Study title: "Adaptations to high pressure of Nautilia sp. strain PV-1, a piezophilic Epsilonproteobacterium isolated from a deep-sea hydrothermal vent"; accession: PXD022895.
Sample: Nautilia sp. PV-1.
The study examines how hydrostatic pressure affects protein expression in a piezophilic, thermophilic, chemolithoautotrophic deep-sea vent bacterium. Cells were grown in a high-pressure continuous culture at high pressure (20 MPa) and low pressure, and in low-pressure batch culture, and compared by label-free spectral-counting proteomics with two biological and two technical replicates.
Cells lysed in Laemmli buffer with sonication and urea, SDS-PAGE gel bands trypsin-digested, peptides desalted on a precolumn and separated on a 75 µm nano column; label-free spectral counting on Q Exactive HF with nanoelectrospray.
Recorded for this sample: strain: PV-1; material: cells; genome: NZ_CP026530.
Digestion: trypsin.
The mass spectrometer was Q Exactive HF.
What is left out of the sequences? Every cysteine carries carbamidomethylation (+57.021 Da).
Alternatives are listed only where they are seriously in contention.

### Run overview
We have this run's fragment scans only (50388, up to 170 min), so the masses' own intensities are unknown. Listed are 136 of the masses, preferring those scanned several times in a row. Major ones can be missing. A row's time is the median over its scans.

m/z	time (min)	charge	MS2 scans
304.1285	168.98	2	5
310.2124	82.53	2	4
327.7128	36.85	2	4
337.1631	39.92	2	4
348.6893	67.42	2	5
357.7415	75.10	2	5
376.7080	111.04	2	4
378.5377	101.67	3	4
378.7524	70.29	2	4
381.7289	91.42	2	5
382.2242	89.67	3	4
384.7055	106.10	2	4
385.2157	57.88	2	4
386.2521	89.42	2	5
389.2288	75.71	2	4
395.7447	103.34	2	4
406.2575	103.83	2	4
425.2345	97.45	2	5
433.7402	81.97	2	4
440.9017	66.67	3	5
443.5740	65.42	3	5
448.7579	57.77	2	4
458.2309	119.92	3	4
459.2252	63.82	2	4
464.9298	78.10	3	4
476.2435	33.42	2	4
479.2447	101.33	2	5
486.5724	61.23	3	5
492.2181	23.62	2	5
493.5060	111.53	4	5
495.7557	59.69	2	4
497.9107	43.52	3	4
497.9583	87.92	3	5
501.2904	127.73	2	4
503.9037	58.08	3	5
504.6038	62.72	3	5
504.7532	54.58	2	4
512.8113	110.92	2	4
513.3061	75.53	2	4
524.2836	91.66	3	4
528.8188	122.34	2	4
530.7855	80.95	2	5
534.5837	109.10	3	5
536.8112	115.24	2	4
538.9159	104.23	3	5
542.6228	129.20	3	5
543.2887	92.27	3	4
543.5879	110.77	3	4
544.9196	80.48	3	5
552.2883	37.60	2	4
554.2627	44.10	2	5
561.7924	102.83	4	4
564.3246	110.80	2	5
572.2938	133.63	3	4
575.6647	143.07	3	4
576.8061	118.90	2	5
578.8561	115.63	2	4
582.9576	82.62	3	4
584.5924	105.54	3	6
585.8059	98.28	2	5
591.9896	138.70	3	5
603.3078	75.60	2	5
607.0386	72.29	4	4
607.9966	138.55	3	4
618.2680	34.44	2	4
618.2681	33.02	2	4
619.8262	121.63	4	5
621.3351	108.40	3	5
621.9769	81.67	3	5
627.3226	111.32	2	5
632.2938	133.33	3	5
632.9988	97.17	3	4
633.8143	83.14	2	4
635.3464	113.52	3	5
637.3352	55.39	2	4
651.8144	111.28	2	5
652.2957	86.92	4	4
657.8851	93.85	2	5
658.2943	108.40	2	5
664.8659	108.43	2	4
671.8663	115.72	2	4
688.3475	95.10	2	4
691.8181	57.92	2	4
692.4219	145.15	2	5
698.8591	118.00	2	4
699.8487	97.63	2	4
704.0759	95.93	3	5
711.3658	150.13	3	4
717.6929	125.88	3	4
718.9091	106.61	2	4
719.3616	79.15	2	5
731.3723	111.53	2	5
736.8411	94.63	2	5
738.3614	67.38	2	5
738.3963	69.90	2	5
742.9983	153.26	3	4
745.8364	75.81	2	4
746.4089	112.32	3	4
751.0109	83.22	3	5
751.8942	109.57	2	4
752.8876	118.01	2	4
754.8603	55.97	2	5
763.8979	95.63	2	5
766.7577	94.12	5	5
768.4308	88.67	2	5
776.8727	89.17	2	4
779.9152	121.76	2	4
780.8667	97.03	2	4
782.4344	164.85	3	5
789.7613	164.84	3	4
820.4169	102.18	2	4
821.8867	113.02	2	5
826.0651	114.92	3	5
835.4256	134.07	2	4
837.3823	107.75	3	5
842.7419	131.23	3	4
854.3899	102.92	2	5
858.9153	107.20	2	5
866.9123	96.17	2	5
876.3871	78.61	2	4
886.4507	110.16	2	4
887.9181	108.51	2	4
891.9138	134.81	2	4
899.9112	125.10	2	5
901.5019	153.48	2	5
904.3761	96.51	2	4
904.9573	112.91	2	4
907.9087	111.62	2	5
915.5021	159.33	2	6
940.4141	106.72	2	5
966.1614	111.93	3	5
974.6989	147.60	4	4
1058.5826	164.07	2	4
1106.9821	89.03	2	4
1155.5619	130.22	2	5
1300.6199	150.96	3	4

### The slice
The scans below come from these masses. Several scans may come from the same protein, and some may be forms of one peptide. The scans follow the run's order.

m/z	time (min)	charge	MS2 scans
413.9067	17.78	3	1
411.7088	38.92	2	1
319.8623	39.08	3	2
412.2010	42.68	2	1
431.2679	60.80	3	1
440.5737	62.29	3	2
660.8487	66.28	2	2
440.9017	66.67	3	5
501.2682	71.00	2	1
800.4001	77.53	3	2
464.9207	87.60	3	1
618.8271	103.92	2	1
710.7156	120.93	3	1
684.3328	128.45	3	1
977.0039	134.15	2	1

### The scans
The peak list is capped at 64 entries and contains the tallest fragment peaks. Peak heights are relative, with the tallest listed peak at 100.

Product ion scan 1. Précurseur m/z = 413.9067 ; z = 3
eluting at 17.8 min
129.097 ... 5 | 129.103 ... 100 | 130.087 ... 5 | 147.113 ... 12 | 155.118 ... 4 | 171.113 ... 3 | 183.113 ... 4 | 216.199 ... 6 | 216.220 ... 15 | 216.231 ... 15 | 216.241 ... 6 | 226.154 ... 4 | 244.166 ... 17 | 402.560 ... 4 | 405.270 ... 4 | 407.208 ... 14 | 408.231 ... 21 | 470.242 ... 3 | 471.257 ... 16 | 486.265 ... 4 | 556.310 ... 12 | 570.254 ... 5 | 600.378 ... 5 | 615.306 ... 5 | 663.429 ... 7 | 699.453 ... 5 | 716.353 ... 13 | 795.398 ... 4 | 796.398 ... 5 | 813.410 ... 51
Assignment: KAVKPTEQNPK (confidence 99%)
From: Large ribosomal subunit protein uL24 (rplX, B9L6M2, Nautilia profundicola)
Ions assigned: 129.103 [y1-H2O]; 813.410 [y7]; 408.231 [prec-NH3+++]; 244.166 [y2]; 471.257 [y8++]; 407.208 [y7++]; 716.353 [y6]; 147.113 [y1]; 556.310 [y10++]; 615.306 [y5]; 130.087 [y1-NH3]; 570.254 [int(PTEQN)]; 183.113 [b2-NH3]; 795.398 [y7-H2O]; 226.154 [y2-H2O]; 486.265 [y4]; 171.113 [int(AV)]

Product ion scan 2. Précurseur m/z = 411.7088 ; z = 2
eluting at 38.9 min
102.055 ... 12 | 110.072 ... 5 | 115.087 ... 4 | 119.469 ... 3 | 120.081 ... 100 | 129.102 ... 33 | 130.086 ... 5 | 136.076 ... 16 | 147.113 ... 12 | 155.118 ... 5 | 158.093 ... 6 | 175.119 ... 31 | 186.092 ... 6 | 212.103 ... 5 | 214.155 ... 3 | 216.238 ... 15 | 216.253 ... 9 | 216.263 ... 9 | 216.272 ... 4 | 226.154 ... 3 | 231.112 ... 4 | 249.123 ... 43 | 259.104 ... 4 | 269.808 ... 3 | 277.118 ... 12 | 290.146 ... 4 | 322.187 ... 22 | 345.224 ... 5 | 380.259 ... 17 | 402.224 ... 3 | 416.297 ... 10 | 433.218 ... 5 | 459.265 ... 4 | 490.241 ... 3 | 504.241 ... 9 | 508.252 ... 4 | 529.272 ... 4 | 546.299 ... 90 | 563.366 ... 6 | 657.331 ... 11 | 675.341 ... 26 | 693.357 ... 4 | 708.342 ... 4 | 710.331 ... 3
Assignment: FESNGLR (confidence 90%)
From: Nucleoside diphosphate kinase (NAMH_0427, B9L891, Nautilia profundicola)
Ions assigned: 120.081 [imm(F)]; 546.299 [y5]; 249.123 [a2]; 175.119 [y1]; 675.341 [y6]; 102.055 [imm(E)]; 277.118 [b2]; 657.331 [y6-H2O]; 158.093 [y1-NH3]; 345.224 [y3]; 459.265 [y4]; 529.272 [y5-NH3]; 259.104 [b2-H2O]

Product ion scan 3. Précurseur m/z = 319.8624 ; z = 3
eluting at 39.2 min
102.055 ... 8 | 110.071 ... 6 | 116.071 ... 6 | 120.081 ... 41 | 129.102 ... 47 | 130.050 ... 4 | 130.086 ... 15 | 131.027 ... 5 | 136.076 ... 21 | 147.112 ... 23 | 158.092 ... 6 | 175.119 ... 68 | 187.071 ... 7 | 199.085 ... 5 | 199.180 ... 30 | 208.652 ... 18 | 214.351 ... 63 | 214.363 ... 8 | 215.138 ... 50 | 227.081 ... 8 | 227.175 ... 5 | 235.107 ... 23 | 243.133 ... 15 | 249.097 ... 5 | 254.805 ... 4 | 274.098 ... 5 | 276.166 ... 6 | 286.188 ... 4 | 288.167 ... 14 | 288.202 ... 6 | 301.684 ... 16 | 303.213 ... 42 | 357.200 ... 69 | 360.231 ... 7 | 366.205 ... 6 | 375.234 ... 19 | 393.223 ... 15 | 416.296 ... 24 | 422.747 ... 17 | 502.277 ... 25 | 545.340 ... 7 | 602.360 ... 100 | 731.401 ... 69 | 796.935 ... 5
Assignment: LINEISIR (confidence 80%)
From: 4Fe-4S ferredoxin, iron-sulfur binding (NAMH_1302, B9L5Q7, Nautilia profundicola), if the peptide is right
Ions assigned: 357.200 [y6-H2O++]; 731.401 [y6]; 175.119 [y1]; 199.180 [a2]; 375.234 [y3]; 422.747 [y7++]; 102.055 [imm(E)]; 366.205 [y6++]; 288.202 [y2]; 158.092 [y1-NH3]; 227.175 [b2]

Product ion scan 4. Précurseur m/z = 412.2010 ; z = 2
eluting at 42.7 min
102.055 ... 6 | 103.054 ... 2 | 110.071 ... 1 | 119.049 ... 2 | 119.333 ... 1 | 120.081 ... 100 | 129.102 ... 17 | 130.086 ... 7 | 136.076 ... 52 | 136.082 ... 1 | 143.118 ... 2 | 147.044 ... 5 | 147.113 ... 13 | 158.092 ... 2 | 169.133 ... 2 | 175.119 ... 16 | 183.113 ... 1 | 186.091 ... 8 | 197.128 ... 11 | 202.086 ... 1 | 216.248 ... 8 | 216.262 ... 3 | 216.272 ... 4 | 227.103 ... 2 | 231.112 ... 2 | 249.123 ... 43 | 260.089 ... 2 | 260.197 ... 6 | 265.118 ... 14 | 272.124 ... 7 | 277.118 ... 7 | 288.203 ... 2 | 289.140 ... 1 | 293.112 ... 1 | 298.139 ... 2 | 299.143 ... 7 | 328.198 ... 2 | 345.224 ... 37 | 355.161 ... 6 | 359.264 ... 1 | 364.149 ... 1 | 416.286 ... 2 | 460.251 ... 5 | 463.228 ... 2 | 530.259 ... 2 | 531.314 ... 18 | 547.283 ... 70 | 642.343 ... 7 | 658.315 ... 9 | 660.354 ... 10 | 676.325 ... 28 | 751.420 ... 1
Against scan 2, this peptide measures about 0.98 Da heavier. The peaks in common include that scan's b2, y1 and y3. Shifted by that mass: scan 2's y4 to 460.251, y5 to 547.283, y6 to 676.325.
Assignment: FESN(deam)GLR (confidence 99%)
From: Nucleoside diphosphate kinase (NAMH_0427, B9L891, Nautilia profundicola)
Ions assigned: 120.081 [imm(F)]; 547.283 [y5]; 249.123 [a2]; 345.224 [y3]; 676.325 [y6]; 175.119 [y1]; 658.315 [y6-H2O]; 277.118 [b2]; 102.055 [imm(E)]; 460.251 [y4]; 158.092 [y1-NH3]; 260.089 [int(SN(deam)G)]; 530.259 [y5-NH3]; 288.203 [y2]; 328.198 [y3-NH3]; 364.149 [b3]

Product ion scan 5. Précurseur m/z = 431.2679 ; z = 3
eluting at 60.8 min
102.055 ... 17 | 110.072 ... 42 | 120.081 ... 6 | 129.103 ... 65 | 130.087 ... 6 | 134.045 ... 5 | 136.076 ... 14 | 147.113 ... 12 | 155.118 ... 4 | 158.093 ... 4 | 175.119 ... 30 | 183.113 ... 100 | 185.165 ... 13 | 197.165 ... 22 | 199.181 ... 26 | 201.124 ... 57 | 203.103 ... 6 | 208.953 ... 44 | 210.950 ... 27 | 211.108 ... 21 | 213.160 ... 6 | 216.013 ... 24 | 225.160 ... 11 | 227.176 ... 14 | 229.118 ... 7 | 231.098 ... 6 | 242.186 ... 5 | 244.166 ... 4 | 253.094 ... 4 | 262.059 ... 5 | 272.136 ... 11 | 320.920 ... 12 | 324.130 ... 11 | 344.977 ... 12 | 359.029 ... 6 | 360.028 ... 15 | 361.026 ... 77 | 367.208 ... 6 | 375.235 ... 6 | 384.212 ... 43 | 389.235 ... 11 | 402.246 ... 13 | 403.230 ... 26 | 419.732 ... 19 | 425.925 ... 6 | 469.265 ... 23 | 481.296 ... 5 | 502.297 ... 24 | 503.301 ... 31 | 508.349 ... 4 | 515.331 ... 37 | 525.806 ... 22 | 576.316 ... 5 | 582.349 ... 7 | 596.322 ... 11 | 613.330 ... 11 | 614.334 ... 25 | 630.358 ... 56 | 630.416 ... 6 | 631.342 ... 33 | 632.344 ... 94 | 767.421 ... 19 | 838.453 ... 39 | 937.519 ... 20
Assignment: KIIVAHDLINR (confidence 99%)
From: DUF1882 domain-containing protein (NAMH_0899, B9L9J4, Nautilia profundicola)
Ions assigned: 630.358 [y5]; 384.212 [y6++]; 110.072 [imm(H)]; 838.453 [y7]; 515.331 [y4]; 175.119 [y1]; 469.265 [y8++]; 525.806 [y9++]; 937.519 [y8]; 767.421 [y6]; 419.732 [y7++]; 402.246 [y3]; 225.160 [b2-NH3]; 324.130 [int(AHD)]; 272.136 [y2-NH3]; 613.330 [y5-NH3]; 389.235 [b7++]; 582.349 [y10++]; 242.186 [b2]; 508.349 [b5-NH3]; 158.093 [y1-NH3]

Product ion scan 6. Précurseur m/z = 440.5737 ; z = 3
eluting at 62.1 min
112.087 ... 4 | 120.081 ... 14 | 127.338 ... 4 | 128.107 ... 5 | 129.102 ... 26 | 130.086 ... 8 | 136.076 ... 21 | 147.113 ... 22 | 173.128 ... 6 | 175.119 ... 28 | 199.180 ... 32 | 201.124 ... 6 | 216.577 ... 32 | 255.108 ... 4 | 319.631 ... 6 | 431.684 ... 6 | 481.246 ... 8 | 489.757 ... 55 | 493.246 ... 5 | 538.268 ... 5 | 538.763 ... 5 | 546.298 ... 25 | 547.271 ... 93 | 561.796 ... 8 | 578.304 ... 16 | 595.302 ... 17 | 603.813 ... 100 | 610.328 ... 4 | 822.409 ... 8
Assignment: IIDRFESNGLR (confidence 99%)
From: Nucleoside diphosphate kinase (NAMH_0427, B9L891, Nautilia profundicola)
Ions assigned: 603.813 [y10++]; 547.271 [y9++]; 489.757 [y8++]; 199.180 [a2]; 175.119 [y1]; 546.298 [y5]; 595.302 [y10-NH3++]; 120.081 [imm(F)]; 822.409 [y7]; 481.246 [y8-NH3++]; 538.763 [y9-NH3++]; 538.268 [y9-H2O++]; 112.087 [imm(R-NH3)]

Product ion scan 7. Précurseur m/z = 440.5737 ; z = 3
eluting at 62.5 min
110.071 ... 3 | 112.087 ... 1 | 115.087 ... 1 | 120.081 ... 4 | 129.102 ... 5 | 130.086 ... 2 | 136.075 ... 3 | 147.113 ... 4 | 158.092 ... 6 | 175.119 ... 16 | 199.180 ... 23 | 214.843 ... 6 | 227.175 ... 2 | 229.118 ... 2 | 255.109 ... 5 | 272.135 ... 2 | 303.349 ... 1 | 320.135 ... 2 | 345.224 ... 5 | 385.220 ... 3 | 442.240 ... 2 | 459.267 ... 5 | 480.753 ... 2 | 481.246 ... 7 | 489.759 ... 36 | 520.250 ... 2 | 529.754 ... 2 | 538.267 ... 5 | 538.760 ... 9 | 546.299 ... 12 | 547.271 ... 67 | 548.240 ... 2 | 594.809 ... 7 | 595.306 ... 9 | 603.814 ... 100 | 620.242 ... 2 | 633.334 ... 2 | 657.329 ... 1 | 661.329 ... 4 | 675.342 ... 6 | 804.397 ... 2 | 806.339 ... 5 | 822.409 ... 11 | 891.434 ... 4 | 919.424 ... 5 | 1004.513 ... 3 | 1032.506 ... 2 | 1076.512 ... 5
The same precursor as scan 6 and at about the same time. Shared peaks include scan 6's y1, y5, y7, y8++, y9++ and y10++.
Assignment: IIDRFESNGLR (confidence 99%)
From: Nucleoside diphosphate kinase (NAMH_0427, B9L891, Nautilia profundicola)
Ions assigned: 603.814 [y10++]; 547.271 [y9++]; 489.759 [y8++]; 199.180 [a2]; 175.119 [y1]; 546.299 [y5]; 822.409 [y7]; 595.306 [y10-NH3++]; 538.760 [y9-NH3++]; 594.809 [y10-H2O++]; 481.246 [y8-NH3++]; 675.342 [y6]; 158.092 [y1-NH3]; 538.267 [y9-H2O++]; 1076.512 [y9-NH3]; 345.224 [y3]; 459.267 [y4]; 120.081 [imm(F)]; 385.220 [int(IDR)]; 1004.513 [a9]; 442.240 [y4-NH3]; 1032.506 [b9]; 227.175 [b2]; 520.250 [int(RFES)]; 272.135 [int(DR)]; 480.753 [y8-H2O++]; 229.118 [int(ID)]; 804.397 [y7-H2O]; 657.329 [y6-H2O]; 112.087 [imm(R-NH3)]

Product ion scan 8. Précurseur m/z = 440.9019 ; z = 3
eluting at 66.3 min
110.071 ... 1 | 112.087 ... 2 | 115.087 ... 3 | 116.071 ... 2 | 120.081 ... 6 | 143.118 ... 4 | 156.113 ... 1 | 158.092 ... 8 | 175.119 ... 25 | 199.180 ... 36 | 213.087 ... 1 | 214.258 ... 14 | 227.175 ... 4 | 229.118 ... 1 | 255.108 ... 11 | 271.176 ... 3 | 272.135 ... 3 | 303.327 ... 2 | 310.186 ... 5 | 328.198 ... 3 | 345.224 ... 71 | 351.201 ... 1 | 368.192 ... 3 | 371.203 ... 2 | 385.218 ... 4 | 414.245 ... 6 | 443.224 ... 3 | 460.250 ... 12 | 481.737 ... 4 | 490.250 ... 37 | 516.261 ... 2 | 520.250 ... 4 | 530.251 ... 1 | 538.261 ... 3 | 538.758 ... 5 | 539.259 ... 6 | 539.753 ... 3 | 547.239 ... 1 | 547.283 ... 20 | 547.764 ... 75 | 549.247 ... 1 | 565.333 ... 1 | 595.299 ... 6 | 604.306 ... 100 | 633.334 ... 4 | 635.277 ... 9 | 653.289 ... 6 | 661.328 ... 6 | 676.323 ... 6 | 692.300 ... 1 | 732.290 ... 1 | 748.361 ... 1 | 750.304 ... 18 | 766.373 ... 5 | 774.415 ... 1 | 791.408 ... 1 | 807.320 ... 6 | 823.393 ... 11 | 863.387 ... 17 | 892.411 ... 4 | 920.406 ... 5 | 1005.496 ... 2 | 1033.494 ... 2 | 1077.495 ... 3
Against scan 6, this peptide measures about 0.98 Da heavier. Recurring here: that scan's y1. Moved by the same mass, divided by the ion's charge: that scan's y5 to 547.283, y7 to 823.393, y8++ to 490.250, y9++ to 547.764, y10++ to 604.306.
Assignment: IIDRFESN(deam)GLR (confidence 99%)
From: Nucleoside diphosphate kinase (NAMH_0427, B9L891, Nautilia profundicola)
Ions assigned: 604.306 [y10++]; 547.764 [y9++]; 345.224 [y3]; 490.250 [y8++]; 199.180 [a2]; 175.119 [y1]; 547.283 [y5]; 460.250 [y4]; 823.393 [y7]; 158.092 [y1-NH3]; 676.323 [y6]; 539.259 [y9-H2O++ 13C]; 595.299 [y10-H2O++]; 120.081 [imm(F)]; 538.758 [y9-H2O++]; 385.218 [int(IDR)]; 520.250 [int(RFES)]; 481.737 [y8-NH3++]; 227.175 [b2]; 272.135 [int(DR)]; 328.198 [y3-NH3]; 443.224 [y4-NH3]; 1077.495 [y9-NH3]; 271.176 [y2-NH3]; 1033.494 [b9]; 112.087 [imm(R-NH3)]; 1005.496 [a9]; 229.118 [int(ID)]; 774.415 [b6]; 530.251 [y5-NH3]

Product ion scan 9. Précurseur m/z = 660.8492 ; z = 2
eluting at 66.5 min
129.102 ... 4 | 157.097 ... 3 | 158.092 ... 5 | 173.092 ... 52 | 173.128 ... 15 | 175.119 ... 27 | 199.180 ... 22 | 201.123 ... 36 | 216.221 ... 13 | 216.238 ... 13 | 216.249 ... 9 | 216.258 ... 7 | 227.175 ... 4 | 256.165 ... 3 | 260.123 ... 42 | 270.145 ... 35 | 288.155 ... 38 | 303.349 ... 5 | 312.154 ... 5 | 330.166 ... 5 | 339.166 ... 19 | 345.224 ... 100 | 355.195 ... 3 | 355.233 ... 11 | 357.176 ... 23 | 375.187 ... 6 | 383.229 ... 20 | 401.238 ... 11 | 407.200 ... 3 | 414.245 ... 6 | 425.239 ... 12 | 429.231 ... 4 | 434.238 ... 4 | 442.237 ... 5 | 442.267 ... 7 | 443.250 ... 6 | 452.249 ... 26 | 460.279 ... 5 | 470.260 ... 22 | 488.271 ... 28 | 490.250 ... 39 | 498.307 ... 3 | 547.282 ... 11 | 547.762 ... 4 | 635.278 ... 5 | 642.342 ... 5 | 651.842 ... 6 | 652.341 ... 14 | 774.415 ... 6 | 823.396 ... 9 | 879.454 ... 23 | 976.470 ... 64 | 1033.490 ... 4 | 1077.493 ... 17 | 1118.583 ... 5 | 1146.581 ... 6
The same neutral mass as scan 8, at another charge and at about the same time. The peaks in common include that scan's b6, b9, y1, y3, y5, y7, y8++ and y9++.
Assignment: IIDRFESN(deam)GLR (confidence 99%)
From: Nucleoside diphosphate kinase (NAMH_0427, B9L891, Nautilia profundicola)
Ions assigned: 345.224 [y3]; 976.470 [b8]; 490.250 [y8++]; 175.119 [y1]; 199.180 [a2]; 1077.493 [y9-NH3]; 652.341 [prec-NH3++]; 547.282 [y5]; 823.396 [y7]; 774.415 [b6]; 651.842 [prec-H2O++]; 1146.581 [b10]; 442.237 [y4-H2O]; 158.092 [y1-NH3]; 1118.583 [a10]; 1033.490 [b9]; 227.175 [b2]; 547.762 [y9++]; 498.307 [b4]

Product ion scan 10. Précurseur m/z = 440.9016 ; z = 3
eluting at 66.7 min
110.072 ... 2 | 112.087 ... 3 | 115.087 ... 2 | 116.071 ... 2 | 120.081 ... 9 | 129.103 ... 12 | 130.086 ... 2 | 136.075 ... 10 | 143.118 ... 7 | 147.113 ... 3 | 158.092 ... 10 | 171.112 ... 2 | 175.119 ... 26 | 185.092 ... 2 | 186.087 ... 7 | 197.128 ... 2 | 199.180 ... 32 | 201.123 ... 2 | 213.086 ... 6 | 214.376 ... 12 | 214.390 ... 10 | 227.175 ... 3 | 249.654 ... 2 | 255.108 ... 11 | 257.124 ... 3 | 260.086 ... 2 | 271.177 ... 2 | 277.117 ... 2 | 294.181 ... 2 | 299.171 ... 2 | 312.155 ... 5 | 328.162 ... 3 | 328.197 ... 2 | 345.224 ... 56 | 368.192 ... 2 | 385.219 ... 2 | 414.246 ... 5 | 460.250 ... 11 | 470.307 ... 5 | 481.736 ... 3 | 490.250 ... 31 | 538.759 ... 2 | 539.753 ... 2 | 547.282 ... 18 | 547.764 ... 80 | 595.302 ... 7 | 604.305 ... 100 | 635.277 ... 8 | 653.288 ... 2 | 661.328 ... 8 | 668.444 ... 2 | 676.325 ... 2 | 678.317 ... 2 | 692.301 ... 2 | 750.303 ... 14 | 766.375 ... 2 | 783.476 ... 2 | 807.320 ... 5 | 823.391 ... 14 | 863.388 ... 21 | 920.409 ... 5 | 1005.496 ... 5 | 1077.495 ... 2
Same neutral mass as scan 9, in a different charge state and at about the same time. Recurring here: that scan's b2, y1, y3, y5, y7, y8++ and y9++.
Assignment: IIDRFESN(deam)GLR (confidence 99%)
From: Nucleoside diphosphate kinase (NAMH_0427, B9L891, Nautilia profundicola)
Ions assigned: 604.305 [y10++]; 547.764 [y9++]; 345.224 [y3]; 199.180 [a2]; 490.250 [y8++]; 175.119 [y1]; 547.282 [y5]; 823.391 [y7]; 460.250 [y4]; 158.092 [y1-NH3]; 120.081 [imm(F)]; 595.302 [y10-H2O++]; 143.118 [int(GL-CO)]; 227.175 [b2]; 112.087 [imm(R-NH3)]; 481.736 [y8-NH3++]; 271.177 [y2-NH3]; 676.325 [y6]; 538.759 [y9-H2O++]; 385.219 [int(IDR)]; 1077.495 [y9-NH3]; 328.197 [y3-NH3]; 260.086 [int(SN(deam)G)]; 171.112 [int(GL)]; 277.117 [int(FE)]; 249.654 [b4++]

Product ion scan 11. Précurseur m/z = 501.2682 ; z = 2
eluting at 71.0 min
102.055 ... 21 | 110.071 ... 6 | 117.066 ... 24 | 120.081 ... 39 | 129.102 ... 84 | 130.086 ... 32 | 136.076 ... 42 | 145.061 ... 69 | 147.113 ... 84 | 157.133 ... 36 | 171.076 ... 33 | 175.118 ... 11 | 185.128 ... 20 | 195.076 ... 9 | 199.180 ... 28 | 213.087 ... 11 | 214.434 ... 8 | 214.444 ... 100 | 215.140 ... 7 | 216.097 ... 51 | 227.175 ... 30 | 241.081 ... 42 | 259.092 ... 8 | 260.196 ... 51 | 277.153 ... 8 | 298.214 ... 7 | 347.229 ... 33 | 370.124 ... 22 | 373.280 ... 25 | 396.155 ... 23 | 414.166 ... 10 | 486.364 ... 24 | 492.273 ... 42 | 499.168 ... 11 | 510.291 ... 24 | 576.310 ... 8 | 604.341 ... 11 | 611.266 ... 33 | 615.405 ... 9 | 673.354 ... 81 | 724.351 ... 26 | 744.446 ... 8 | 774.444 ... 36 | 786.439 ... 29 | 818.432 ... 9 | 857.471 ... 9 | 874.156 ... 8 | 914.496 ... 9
Assignment: SGAIYYSIK (confidence 99%)
From: Outer membrane efflux protein (NAMH_1127, B9LA65, Nautilia profundicola)
Ions assigned: 147.113 [y1]; 129.102 [y1-H2O]; 673.354 [y5]; 145.061 [b2]; 216.097 [b3]; 260.196 [y2]; 136.076 [imm(Y)]; 157.133 [int(AI-CO)]; 347.229 [y3]; 130.086 [y1-NH3]; 786.439 [y6]; 117.066 [a2]; 510.291 [y4]; 396.155 [int(YYS-H2O)]; 185.128 [int(AI)]; 414.166 [int(YYS)]; 857.471 [y7]; 914.496 [y8]; 277.153 [int(IY)]

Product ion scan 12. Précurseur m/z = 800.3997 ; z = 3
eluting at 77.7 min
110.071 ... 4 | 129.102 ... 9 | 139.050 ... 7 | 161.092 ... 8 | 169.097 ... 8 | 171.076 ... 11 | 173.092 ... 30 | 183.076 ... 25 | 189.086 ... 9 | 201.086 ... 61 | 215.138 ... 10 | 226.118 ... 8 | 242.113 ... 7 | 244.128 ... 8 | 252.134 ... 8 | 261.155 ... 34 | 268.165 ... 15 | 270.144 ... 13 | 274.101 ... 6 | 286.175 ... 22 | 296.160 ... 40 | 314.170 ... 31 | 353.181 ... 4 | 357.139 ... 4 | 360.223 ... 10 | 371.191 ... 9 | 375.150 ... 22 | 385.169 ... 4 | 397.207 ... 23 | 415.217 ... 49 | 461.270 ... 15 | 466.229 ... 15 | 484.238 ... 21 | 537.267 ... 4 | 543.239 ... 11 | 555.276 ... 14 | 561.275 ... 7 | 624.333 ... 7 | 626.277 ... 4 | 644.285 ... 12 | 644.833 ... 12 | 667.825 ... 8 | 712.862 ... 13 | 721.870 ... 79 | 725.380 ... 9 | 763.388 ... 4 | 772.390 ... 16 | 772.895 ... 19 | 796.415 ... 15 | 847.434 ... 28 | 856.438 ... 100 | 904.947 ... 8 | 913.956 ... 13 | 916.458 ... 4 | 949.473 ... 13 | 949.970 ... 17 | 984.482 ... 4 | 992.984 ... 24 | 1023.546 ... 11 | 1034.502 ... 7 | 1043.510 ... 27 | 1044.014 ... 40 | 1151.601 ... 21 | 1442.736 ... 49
Assignment: not identified

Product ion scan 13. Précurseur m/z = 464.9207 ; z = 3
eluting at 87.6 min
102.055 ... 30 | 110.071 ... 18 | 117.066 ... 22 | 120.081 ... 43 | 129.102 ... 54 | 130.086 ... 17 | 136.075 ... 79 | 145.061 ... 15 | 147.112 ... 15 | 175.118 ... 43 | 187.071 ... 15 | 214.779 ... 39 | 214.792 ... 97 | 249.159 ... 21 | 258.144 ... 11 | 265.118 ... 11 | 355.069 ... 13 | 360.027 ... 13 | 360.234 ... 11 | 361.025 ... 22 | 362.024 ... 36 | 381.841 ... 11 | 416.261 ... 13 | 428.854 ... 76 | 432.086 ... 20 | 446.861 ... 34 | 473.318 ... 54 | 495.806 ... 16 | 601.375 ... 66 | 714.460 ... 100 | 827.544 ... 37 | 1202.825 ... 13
Assignment: SGEEYILQIGKR (confidence 99%)
From: Tyrosine--tRNA ligase (tyrS, B9L8H1, Nautilia profundicola)
Ions assigned: 714.460 [y6]; 136.075 [imm(Y)]; 601.375 [y5]; 473.318 [y4]; 175.118 [y1]; 827.544 [y7]; 102.055 [imm(E)]; 117.066 [a2]; 495.806 [y8++]; 145.061 [b2]; 187.071 [int(GE)]; 360.234 [y3]

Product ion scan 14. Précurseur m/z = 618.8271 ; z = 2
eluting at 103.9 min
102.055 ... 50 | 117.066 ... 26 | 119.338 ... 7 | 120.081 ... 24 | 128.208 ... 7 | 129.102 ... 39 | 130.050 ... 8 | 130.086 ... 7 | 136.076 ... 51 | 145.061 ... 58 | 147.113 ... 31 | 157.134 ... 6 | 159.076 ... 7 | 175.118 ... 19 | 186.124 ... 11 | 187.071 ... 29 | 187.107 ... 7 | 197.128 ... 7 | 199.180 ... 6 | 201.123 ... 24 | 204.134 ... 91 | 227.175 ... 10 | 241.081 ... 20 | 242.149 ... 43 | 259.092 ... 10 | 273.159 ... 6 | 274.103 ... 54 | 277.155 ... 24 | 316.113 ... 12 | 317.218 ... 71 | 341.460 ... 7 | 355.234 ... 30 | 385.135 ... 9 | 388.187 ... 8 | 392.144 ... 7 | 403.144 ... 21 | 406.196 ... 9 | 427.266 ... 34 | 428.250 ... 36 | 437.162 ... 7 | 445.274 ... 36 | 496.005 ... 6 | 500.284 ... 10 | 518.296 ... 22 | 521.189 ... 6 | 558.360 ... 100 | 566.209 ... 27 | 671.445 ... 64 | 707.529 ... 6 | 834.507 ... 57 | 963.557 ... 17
Compared with scan 13, this peptide measures about 156.10 Da lighter. Recurring here: that scan's b2. Moved by the same mass: that scan's y3 to 204.134 (y2 here), y4 to 317.218 (y3 here), y5 to 445.274 (y4 here), y6 to 558.360 (y5 here), y7 to 671.445 (y6 here).
Assignment: SGEEYILQIGK (confidence 99%)
From: Tyrosine--tRNA ligase (tyrS, B9L8H1, Nautilia profundicola)
Ions assigned: 558.360 [y5]; 204.134 [y2]; 317.218 [y3]; 671.445 [y6]; 145.061 [b2]; 834.507 [y7]; 274.103 [b3]; 136.076 [imm(Y)]; 102.055 [imm(E)]; 242.149 [int(LQ)]; 129.102 [y1-H2O]; 428.250 [y4-NH3]; 445.274 [y4]; 427.266 [y4-H2O]; 147.113 [y1]; 355.234 [int(ILQ)]; 187.071 [int(GE)]; 566.209 [b5]; 117.066 [a2]; 277.155 [int(YI)]; 518.296 [int(YILQ)]; 403.144 [b4]; 241.081 [int(EE-H2O)]; 963.557 [y8]; 316.113 [int(GEE)]; 186.124 [y2-H2O]; 259.092 [int(EE)]; 227.175 [int(IL)]; 385.135 [b4-H2O]; 406.196 [int(EYI)]; 388.187 [int(EYI-H2O)]; 159.076 [int(GE-CO)]; 130.086 [y1-NH3]; 187.107 [y2-NH3]; 199.180 [int(IL-CO)]

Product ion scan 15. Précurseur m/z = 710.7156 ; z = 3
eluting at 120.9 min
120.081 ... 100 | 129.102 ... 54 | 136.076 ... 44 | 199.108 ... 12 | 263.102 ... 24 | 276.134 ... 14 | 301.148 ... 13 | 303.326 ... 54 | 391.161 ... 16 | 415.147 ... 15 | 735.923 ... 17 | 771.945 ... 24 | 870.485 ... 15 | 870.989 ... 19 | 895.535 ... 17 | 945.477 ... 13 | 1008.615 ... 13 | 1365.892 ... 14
Assignment: AGFDPTAPDLHLGHTVLLQK (confidence 90%)
From: Tyrosine--tRNA ligase (tyrS, B9L8H1, Nautilia profundicola)
Ions assigned: 120.081 [imm(F)]; 129.102 [y1-H2O]; 263.102 [int(FD)]; 870.989 [y16++ 13C]; 895.535 [y8]; 735.923 [y13++]; 391.161 [b4]; 870.485 [y16++]; 276.134 [b3]; 1008.615 [y9]; 199.108 [int(PT)]

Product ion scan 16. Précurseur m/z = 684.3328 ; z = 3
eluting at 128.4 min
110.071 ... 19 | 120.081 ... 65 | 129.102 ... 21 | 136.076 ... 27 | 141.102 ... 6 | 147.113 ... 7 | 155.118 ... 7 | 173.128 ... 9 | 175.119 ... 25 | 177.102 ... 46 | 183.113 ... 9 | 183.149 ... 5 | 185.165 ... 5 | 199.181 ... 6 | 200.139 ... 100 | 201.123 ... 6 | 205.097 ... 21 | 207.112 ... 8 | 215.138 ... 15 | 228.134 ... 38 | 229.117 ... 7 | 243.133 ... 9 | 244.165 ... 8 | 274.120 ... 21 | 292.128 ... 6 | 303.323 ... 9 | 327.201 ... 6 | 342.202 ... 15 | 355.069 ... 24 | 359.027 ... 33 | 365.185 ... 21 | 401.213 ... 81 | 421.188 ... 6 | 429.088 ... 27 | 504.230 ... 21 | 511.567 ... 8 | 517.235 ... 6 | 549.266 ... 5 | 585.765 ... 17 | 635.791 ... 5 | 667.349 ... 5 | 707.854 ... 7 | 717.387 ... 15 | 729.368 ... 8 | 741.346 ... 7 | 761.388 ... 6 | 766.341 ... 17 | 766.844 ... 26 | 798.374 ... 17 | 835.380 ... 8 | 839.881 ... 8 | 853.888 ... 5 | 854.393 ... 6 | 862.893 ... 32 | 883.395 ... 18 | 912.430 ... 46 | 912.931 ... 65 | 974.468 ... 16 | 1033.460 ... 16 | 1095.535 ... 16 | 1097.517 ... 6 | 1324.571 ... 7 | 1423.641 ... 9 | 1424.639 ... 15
Assignment: NIVENIVFDYN(deam)GRDPER (confidence 98%)
From: DUF1882 domain-containing protein (NAMH_0899, B9L9J4, Nautilia profundicola)
Ions assigned: 200.139 [a2]; 401.213 [y3]; 120.081 [imm(F)]; 912.931 [y15++ 13C]; 912.430 [y15++]; 228.134 [b2]; 862.893 [y14++]; 136.076 [imm(Y)]; 175.119 [y1]; 504.230 [y8++]; 365.185 [y6++]; 798.374 [y13++]; 342.202 [int(IVE)]; 729.368 [y6]; 741.346 [y12++]; 229.117 [int(VE)]; 854.393 [y14-H2O++ 13C]; 327.201 [b3]; 201.123 [int(VE-CO)]; 853.888 [y14-H2O++]

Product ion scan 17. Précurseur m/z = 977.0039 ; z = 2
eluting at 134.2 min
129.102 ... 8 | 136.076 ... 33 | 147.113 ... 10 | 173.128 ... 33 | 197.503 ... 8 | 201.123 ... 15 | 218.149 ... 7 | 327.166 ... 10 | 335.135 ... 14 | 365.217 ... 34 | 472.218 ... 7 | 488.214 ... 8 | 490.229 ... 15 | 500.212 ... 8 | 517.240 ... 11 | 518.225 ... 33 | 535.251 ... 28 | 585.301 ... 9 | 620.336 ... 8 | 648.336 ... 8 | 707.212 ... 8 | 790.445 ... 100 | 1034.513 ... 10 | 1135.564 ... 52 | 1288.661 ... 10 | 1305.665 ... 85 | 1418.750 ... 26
Assignment: SLGNYIGITEDPNTIFAK (confidence 99%)
From: Tyrosine--tRNA ligase (tyrS, B9L8H1, Nautilia profundicola)
Ions assigned: 790.445 [y7]; 1305.665 [y12]; 1135.564 [y10]; 365.217 [y3]; 518.225 [b5-NH3]; 136.076 [imm(Y)]; 173.128 [a2]; 535.251 [b5]; 1418.750 [y13]; 201.123 [b2]; 335.135 [int(GNY)]; 517.240 [b5-H2O]; 1034.513 [y9]; 147.113 [y1]; 648.336 [b6]; 129.102 [y1-H2O]; 620.336 [a6]; 218.149 [y2]

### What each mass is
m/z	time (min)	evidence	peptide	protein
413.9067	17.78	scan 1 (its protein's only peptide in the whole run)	KAVKPTEQNPK	rplX (rests on one peptide)
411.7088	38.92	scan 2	FESNGLR	Nucleoside diphosphate kinase (B9L891)
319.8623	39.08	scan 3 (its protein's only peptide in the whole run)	LINEISIR (uncertain)	4Fe-4S ferredoxin, iron-sulfur binding (B9L5Q7), if the peptide is right (rests on one peptide)
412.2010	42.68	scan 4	FESN(deam)GLR	Nucleoside diphosphate kinase (B9L891)
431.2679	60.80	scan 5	KIIVAHDLINR	DUF1882 domain-containing protein (B9L9J4)
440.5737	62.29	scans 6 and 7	IIDRFESNGLR	Nucleoside diphosphate kinase (B9L891)
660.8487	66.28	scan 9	IIDRFESN(deam)GLR	Nucleoside diphosphate kinase (B9L891)
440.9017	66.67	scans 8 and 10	IIDRFESN(deam)GLR	Nucleoside diphosphate kinase (B9L891)
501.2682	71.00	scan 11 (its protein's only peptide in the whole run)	SGAIYYSIK	Outer membrane efflux protein (B9LA65) (rests on one peptide)
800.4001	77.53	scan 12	not assigned	-
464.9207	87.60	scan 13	SGEEYILQIGKR	tyrS
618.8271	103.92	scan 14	SGEEYILQIGK	tyrS
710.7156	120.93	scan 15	AGFDPTAPDLHLGHTVLLQK	tyrS
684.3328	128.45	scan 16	NIVENIVFDYN(deam)GRDPER	DUF1882 domain-containing protein (B9L9J4)
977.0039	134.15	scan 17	SLGNYIGITEDPNTIFAK	tyrS

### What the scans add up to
- Scans 2, 4, 6, 7, 8, 9 and 10: 2 peptides of Nucleoside diphosphate kinase (NAMH_0427, B9L891, Nautilia profundicola). These scans cover residues 21-31 of its 38 residues.
- Scans 5 and 16: 2 peptides of DUF1882 domain-containing protein (NAMH_0899, B9L9J4, Nautilia profundicola). These scans cover residues 58-68 and 71-87 of its 182 residues.
- Scans 13, 14, 15 and 17: 4 peptides of Tyrosine--tRNA ligase (tyrS, B9L8H1, Nautilia profundicola). These scans cover residues 59-78, 252-269 and 398-409 of its 417 residues.